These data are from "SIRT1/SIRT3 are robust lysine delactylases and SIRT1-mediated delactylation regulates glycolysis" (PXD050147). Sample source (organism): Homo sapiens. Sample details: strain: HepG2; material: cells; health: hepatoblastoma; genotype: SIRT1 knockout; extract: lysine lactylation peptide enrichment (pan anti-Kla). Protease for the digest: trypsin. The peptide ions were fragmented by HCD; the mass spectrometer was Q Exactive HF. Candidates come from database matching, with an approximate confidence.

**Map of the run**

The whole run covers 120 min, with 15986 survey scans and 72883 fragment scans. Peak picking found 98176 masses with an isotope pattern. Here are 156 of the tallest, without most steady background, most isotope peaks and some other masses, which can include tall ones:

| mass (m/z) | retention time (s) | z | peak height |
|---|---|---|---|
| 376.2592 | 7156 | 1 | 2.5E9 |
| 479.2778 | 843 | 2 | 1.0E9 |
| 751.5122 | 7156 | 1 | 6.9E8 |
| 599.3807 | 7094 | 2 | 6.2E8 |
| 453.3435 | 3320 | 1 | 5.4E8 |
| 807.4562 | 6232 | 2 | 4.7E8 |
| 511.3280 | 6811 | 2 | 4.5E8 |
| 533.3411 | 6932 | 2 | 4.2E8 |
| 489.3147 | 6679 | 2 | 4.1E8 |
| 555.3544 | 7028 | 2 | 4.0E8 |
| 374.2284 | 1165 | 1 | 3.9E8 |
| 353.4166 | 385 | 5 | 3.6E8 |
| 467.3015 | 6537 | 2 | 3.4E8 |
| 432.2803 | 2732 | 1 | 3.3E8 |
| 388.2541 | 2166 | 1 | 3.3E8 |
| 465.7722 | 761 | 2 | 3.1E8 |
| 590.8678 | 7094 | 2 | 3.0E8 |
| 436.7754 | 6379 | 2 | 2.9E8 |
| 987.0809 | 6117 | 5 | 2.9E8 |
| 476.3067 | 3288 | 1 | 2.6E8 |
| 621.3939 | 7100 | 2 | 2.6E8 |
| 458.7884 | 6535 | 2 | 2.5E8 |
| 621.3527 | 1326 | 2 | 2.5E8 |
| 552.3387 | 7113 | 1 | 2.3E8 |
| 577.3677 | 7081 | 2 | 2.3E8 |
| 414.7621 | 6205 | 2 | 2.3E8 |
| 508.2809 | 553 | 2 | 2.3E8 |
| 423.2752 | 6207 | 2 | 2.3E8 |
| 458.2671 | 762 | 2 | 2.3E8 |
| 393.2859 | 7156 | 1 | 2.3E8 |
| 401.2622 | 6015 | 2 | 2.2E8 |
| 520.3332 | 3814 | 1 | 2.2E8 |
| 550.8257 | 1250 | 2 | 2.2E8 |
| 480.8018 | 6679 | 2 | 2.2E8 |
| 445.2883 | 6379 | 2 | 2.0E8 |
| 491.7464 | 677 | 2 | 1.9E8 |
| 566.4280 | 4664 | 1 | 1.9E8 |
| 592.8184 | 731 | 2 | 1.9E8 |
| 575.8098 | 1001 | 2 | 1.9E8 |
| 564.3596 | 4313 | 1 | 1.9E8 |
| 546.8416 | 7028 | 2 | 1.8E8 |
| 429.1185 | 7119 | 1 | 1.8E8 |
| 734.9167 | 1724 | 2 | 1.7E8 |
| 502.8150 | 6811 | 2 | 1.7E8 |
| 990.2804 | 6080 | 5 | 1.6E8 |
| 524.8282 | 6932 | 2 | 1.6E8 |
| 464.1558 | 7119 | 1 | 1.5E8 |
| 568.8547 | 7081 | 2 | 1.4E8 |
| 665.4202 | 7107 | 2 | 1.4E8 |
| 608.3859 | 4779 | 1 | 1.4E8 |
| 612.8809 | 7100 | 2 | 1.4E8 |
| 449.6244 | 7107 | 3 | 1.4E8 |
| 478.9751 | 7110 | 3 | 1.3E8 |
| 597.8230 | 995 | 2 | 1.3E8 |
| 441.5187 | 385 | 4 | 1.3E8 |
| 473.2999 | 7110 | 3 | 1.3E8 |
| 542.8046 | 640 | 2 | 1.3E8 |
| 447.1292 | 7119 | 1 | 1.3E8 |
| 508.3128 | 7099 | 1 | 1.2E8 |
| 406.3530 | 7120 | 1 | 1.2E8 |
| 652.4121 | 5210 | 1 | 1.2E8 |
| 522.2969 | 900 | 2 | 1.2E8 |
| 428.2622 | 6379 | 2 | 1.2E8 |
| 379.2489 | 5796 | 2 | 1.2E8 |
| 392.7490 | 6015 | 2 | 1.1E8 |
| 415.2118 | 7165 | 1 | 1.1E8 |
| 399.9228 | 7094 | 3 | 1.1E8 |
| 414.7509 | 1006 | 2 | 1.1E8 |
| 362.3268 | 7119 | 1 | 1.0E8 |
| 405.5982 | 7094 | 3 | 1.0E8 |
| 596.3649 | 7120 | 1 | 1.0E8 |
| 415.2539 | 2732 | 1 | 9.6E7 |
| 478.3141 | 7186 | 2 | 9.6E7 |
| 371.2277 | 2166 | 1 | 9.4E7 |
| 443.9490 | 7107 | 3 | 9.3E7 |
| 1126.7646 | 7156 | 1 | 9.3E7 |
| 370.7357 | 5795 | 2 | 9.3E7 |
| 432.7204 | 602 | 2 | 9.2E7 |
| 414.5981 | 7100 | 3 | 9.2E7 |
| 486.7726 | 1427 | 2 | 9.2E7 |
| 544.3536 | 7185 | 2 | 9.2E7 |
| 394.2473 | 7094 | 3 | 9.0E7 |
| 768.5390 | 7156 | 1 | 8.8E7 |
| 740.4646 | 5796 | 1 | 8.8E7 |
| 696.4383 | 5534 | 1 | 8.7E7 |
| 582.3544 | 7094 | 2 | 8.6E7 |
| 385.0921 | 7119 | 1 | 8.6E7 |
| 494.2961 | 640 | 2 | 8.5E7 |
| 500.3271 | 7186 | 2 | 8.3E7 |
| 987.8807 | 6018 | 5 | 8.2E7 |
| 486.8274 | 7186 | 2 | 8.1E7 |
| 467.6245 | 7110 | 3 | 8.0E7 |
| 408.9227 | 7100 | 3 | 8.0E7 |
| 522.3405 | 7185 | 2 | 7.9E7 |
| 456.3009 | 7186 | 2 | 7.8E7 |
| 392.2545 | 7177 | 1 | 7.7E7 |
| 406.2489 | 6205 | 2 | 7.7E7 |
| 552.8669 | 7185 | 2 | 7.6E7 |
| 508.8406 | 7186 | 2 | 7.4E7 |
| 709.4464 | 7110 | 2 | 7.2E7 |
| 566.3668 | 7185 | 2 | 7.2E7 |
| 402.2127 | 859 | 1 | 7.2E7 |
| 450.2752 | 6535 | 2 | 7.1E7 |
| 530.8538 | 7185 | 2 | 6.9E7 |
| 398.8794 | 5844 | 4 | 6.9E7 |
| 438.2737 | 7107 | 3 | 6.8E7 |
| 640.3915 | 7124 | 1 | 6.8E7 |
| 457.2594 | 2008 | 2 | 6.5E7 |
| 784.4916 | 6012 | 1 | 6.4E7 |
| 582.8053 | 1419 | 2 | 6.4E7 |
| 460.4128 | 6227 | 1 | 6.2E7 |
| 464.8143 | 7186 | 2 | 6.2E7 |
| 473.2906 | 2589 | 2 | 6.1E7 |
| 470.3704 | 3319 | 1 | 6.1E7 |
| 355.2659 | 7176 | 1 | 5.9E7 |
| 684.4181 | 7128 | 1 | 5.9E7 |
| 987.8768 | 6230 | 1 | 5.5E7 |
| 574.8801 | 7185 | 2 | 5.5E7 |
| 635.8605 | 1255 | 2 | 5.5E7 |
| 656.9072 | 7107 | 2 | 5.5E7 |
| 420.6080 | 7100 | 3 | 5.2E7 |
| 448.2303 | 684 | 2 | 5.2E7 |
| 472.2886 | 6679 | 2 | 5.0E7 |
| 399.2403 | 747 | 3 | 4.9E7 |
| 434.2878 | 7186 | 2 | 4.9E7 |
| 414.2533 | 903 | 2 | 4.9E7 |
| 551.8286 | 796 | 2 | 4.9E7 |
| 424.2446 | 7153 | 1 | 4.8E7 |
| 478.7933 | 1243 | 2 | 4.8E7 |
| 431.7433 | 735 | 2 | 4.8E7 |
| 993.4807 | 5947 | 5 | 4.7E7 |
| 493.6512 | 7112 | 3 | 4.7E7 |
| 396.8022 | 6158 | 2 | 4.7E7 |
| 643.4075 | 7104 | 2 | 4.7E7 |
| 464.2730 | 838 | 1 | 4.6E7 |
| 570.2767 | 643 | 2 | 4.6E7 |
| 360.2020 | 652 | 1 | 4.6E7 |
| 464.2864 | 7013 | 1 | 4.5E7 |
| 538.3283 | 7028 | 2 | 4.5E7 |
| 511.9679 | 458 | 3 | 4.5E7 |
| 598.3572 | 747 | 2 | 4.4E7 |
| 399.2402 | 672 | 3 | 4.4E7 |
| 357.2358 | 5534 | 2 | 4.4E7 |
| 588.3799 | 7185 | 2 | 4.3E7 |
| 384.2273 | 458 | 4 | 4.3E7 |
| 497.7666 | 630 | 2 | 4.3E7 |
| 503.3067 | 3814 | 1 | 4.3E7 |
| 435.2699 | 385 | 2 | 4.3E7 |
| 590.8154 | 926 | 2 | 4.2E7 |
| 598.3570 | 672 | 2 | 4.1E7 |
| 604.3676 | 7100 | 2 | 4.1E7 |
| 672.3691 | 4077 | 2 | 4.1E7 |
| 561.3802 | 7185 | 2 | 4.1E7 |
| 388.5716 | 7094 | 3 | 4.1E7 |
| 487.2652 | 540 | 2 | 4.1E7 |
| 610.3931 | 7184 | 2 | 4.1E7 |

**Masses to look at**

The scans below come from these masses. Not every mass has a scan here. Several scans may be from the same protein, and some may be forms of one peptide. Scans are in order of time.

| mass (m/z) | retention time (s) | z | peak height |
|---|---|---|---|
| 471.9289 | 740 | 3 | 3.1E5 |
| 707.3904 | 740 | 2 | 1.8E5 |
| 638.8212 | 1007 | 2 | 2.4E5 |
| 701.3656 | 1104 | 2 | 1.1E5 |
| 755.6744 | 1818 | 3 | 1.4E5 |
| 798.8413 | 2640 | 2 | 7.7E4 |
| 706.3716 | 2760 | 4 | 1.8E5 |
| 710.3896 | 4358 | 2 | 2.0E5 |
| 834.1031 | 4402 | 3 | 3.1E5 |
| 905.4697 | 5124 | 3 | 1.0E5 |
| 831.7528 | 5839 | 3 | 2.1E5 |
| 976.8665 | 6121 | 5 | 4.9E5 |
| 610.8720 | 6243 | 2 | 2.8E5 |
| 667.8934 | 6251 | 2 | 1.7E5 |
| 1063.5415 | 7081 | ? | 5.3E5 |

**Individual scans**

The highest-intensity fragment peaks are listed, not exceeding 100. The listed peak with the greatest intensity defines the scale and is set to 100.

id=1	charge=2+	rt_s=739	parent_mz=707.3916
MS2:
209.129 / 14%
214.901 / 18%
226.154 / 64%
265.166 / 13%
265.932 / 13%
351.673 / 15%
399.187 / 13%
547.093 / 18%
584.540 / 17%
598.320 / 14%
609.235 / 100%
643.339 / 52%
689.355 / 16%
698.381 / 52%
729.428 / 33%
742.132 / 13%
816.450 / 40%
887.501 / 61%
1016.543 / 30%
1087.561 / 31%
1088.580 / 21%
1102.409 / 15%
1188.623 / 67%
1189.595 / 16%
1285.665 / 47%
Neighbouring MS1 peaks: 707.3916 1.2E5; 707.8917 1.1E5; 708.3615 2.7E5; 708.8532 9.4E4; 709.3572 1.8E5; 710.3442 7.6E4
Peak identities: y6 at 729.428, y7 +S at 816.450, y8 +A at 887.501, y9 +E at 1016.543, y10 +A at 1087.561, y11 +T at 1188.623, y12 +P at 1285.665, y12^2 at 643.339, b2 +KP at 226.154, b6 at 598.320, b2-NH3 at 209.129, precursor-H2O^2 at 698.381, internal PTAE at 399.187
Leading candidate: KPTAEASPVK[Lactyl]ASR, 80% / other, 20%

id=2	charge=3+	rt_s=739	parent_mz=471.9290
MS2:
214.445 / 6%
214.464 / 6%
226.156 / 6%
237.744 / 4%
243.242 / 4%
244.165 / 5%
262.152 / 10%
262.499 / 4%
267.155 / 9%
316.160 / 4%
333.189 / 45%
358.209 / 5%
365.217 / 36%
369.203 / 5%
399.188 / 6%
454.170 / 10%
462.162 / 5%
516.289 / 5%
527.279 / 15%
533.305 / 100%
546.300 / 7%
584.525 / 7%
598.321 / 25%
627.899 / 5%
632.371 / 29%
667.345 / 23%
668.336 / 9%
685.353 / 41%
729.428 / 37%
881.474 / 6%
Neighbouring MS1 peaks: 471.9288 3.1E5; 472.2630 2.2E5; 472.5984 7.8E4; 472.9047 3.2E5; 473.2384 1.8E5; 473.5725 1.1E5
Peak identities: y2 +SR at 262.152, y3 +A at 333.189, y4 +K[Lactyl] at 533.305, y4^2 at 267.155, y5 +V at 632.371, y6 +P at 729.428, y6^2 at 365.217, b2 +KP at 226.156, b5 +TAE at 527.279, b6 +A at 598.321, b7 +S at 685.353, b9 +PV at 881.474, y3-NH3 at 316.160, b7-H2O at 667.345, internal PTAE at 399.188
Leading candidate: KPTAEASPVK[Lactyl]ASR, 90%

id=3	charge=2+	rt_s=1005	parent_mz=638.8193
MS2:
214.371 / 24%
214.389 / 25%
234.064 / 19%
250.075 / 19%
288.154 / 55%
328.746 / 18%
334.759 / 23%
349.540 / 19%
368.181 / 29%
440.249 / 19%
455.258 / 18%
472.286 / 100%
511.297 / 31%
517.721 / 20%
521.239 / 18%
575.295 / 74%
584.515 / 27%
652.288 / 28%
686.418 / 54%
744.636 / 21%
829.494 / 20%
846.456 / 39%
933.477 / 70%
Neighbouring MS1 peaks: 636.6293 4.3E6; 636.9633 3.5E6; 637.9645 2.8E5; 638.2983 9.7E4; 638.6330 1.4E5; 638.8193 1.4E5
Peak identities: y3 +PK[Lactyl]R at 472.286, y5 +TL at 686.418, y6 +C[Carbamidomethyl] at 846.456, y7 +S at 933.477, y3-NH3 at 455.258
Leading candidate: ASGQSC[Carbamidomethyl]TLPK[Lactyl]R, 40% / other, 60%

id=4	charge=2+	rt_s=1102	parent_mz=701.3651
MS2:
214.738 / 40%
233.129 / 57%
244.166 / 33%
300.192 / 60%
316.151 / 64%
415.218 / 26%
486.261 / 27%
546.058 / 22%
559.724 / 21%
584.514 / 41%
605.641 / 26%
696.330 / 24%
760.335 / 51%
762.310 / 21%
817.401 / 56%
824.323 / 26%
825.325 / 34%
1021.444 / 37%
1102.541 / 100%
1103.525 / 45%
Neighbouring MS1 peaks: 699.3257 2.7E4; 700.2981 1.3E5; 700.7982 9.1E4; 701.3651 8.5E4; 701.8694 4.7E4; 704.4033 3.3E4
Peak identities: y7 at 817.401, y10 +DAV at 1102.541, b2 +VK[Lactyl] at 300.192, b3 +D at 415.218, b4 +A at 486.261
Leading candidate: VK[Lactyl]DAVEQQGEVK, 40% / other, 60%

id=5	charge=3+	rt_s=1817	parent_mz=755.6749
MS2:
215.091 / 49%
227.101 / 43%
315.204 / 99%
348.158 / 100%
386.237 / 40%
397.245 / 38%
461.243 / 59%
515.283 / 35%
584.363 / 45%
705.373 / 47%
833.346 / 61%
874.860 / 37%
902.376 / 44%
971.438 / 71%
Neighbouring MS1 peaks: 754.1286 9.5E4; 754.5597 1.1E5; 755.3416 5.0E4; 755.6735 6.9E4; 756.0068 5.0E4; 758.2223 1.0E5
Peak identities: y3 +PAK at 315.204, y4 +A at 386.237, y5 +E at 515.283, y9 at 971.438, y17^2 at 902.376, b2 +M[Oxidation]K[Lactyl] at 348.158, b3 +L at 461.243, b3-CH4SO at 397.245, internal PE at 227.101
Leading candidate: M[Oxidation]K[Lactyl]LPEHPEGGEPEDDEAPAK via the M+1 peak, 40% / other, 60%

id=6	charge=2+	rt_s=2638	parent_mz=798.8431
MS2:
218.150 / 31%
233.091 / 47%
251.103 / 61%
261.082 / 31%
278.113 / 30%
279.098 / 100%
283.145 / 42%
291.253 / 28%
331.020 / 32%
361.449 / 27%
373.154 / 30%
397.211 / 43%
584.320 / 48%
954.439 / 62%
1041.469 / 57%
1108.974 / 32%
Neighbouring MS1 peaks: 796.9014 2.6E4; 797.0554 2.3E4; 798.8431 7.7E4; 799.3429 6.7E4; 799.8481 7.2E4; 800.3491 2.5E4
Peak identities: y3 +SYK at 397.211, y8 at 954.439, y9 +S at 1041.469, b2 +YD at 279.098, b2-H2O at 261.082, a2 at 251.103, internal YN at 278.113
Leading candidate: YDYNSGEELESYK, 85% / other, 15%

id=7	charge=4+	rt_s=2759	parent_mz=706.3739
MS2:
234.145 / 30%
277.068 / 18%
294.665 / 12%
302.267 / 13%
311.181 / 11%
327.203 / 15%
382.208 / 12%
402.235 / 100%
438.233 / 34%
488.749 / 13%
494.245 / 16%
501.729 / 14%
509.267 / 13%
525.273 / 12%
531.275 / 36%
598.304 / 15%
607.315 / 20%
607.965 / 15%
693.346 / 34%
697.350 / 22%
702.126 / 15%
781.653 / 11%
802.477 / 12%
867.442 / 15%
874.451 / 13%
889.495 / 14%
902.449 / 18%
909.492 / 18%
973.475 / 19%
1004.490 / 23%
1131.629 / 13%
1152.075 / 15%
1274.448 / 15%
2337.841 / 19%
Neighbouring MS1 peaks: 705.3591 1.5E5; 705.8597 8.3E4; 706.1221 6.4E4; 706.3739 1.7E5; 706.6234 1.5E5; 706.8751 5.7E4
Peak identities: y2 +SK at 234.145, y4 +PA at 402.235, y7 +TK[Lactyl]V at 802.477, y8 +S at 889.495, y10 +EI at 1131.629, y17^2 at 909.492, b7 at 867.442, b8 +H at 1004.490, b12^2 at 693.346, b8-NH3^2 at 494.245, b20-H2O^2 at 1152.075, internal PVAN at 382.208
Leading candidate: EQDQRPLHPVANPHAEISTK[Lactyl]VPASK via the M+1 peak, 40% / other, 60%

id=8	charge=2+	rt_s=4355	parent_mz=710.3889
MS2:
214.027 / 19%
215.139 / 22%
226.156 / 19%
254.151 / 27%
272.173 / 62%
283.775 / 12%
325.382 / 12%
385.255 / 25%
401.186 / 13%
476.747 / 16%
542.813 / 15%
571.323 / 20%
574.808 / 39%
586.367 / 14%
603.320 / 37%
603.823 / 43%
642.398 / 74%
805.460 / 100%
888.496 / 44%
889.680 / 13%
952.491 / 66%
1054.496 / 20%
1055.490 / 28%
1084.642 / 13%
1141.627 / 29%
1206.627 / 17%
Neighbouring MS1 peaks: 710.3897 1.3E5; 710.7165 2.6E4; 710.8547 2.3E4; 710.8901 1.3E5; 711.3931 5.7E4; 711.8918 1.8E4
Peak identities: y2 +PR at 272.173, y3 +L at 385.255, y5 +GK[Lactyl] at 642.398, y6 +Y at 805.460, y7 +M[Oxidation] at 952.491, y7^2 at 476.747, y10^2 +GPV at 603.320, b2 +TL at 215.139, b10^2 at 574.808, y7-CH4SO at 888.496, y10-CH4SO^2 at 571.323, b3-H2O at 254.151, internal GPVM[Oxidation] at 401.186, y10^2+i at 603.823
Leading candidate: TLGPVM[Oxidation]YGK[Lactyl]LPR, 90%

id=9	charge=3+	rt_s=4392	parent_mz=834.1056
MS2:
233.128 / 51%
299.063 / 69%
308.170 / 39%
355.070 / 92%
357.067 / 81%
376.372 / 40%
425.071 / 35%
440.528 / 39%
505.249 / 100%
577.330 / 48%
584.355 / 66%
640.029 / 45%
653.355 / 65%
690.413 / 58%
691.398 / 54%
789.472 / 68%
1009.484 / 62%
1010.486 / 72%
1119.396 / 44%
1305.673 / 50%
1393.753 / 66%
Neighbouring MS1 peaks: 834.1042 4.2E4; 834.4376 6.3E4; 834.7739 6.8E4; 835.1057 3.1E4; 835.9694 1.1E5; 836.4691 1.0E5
Peak identities: y4 at 577.330, y5 +I at 690.413, y6 +V at 789.472, b3 +LGH at 308.170, b6 +VVM[Oxidation] at 653.355, b10 at 1009.484, b10^2 at 505.249, b10+i at 1010.486
Leading candidate: LGHVVM[Oxidation]GNNAVSPYQQVIEK[Lactyl]TK, 40% / other, 60%

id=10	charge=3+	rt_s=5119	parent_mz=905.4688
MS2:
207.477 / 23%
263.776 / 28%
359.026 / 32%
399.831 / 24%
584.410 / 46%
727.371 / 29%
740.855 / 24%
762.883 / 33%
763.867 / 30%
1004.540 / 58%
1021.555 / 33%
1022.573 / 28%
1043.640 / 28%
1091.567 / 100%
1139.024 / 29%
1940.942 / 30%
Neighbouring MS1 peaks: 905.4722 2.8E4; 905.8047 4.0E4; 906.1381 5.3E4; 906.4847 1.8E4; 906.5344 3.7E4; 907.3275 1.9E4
Peak identities: y8 at 1004.540, y9 +S at 1091.567, b9 at 1021.555, b13^2 at 727.371, b14^2 +A at 762.883
Leading candidate: IDSK[Lactyl]LGHVVM[Oxidation]GNNAVSPYQQVIEK, 35% / other, 65%

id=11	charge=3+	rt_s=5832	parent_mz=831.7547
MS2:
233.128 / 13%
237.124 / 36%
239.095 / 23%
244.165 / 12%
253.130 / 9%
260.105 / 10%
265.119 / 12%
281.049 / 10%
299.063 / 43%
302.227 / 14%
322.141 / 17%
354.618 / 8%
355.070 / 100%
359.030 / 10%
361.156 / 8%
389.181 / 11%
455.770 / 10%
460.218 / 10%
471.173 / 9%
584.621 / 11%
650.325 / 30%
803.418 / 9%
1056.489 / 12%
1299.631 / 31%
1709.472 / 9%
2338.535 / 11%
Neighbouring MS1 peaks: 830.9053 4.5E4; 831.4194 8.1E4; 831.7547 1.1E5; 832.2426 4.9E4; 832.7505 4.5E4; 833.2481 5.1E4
Peak identities: y2 +PK at 244.165, y12 at 1299.631, y12^2 at 650.325, b2 +TY at 265.119, b3 +G at 322.141, b6-H2O at 803.418, a2 at 237.124, internal PEED at 471.173
Leading candidate: TYGLWK[Lactyl]C[Carbamidomethyl]VLPEEDSGELAKPK via the M+1 peak, 40% / other, 60%

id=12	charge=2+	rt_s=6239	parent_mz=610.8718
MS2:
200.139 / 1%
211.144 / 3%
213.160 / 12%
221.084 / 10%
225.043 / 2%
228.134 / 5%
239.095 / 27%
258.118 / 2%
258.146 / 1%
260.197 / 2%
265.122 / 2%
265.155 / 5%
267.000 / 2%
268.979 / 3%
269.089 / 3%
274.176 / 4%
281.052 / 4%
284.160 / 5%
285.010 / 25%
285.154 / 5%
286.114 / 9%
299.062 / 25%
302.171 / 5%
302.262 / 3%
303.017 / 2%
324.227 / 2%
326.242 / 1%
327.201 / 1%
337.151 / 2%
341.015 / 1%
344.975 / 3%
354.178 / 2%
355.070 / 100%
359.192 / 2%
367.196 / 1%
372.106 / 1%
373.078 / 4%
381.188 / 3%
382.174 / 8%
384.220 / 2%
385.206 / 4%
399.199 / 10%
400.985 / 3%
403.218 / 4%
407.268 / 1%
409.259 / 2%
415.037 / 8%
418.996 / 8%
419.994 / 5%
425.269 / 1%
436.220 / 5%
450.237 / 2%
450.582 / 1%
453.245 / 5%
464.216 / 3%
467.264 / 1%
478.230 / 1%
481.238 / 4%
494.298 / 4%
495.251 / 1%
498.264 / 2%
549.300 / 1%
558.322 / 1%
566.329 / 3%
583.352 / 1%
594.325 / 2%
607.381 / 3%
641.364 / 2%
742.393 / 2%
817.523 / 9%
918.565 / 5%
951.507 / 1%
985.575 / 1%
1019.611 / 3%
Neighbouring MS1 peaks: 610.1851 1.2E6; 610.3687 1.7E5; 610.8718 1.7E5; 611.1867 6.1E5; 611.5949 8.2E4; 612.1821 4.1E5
Peak identities: y2 +LK at 260.197, y3 +F at 407.268, y4 +S at 494.298, y5 +L at 607.381, y7 +PL at 817.523, y7^2 at 409.259, y8 +T at 918.565, y9 +T at 1019.611, b2 +K[Lactyl]T at 302.171, b3 +T at 403.218, b2-H2O at 284.160, b3-H2O at 385.206, a2 at 274.176
Leading candidate: K[Lactyl]TTPLLSFLK via the M+1 peak, 40% / other, 60%

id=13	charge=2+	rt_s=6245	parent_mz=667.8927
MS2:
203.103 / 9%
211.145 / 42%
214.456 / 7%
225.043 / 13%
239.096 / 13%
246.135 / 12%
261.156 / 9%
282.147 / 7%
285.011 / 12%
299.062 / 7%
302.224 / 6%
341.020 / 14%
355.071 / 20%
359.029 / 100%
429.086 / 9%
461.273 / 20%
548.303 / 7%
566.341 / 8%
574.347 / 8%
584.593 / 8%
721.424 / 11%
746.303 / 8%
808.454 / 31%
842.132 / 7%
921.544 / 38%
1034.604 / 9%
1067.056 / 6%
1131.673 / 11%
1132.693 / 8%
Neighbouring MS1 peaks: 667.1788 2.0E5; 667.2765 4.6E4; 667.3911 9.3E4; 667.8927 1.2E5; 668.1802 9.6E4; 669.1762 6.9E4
Peak identities: y2 +NK at 261.156, y3 +K[Lactyl] at 461.273, y4 +L at 574.347, y5 +F at 721.424, y6 +S at 808.454, y7 +L at 921.544, y9 +PL at 1131.673, y9^2 at 566.341, b2 +TT at 203.103, b3-H2O at 282.147
Leading candidate: TTPLLSFLK[Lactyl]NK via the M+1 peak, 90%

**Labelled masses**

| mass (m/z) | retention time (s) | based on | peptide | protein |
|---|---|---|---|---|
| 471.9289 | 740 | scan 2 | KPTAEASPVK[Lactyl]ASR | C15orf39 |
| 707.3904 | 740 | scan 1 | KPTAEASPVK[Lactyl]ASR (uncertain) | C15orf39, if the peptide is right |
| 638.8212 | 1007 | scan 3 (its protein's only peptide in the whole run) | ASGQSC[Carbamidomethyl]TLPK[Lactyl]R (only a guess) | UPF3B, if the peptide is right (rests on one peptide) |
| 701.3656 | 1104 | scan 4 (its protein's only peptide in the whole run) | VK[Lactyl]DAVEQQGEVK (only a guess) | LYAR, if the peptide is right (rests on one peptide) |
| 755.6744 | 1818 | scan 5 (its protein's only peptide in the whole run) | M[Oxidation]K[Lactyl]LPEHPEGGEPEDDEAPAK via the M+1 peak (only a guess) | LYAR, if the peptide is right (rests on one peptide) |
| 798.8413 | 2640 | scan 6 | YDYNSGEELESYK | STRAP |
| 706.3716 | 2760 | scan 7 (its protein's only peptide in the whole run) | EQDQRPLHPVANPHAEISTK[Lactyl]VPASK via the M+1 peak (only a guess) | LYAR, if the peptide is right (rests on one peptide) |
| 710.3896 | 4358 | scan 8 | TLGPVM[Oxidation]YGK[Lactyl]LPR | C15orf39 |
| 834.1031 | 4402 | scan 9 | LGHVVM[Oxidation]GNNAVSPYQQVIEK[Lactyl]TK (only a guess) | EIF3E, if the peptide is right |
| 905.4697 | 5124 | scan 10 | IDSK[Lactyl]LGHVVM[Oxidation]GNNAVSPYQQVIEK (only a guess) | EIF3E, if the peptide is right |
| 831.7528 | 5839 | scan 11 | TYGLWK[Lactyl]C[Carbamidomethyl]VLPEEDSGELAKPK via the M+1 peak (only a guess) | STRAP, if the peptide is right |
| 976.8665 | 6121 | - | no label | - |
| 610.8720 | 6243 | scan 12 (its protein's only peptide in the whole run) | K[Lactyl]TTPLLSFLK via the M+1 peak (only a guess) | UPF3B, if the peptide is right (rests on one peptide) |
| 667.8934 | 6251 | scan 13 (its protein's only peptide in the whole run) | TTPLLSFLK[Lactyl]NK via the M+1 peak | UPF3B (rests on one peptide) |
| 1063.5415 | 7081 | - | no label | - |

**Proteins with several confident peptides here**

- Scans 2 and 8: 2 peptides of Uncharacterized protein C15orf39 (C15orf39, Q6ZRI6). These scans cover residues 9-20 and 580-592 of its 1047 residues. Scan 1 may belong here too.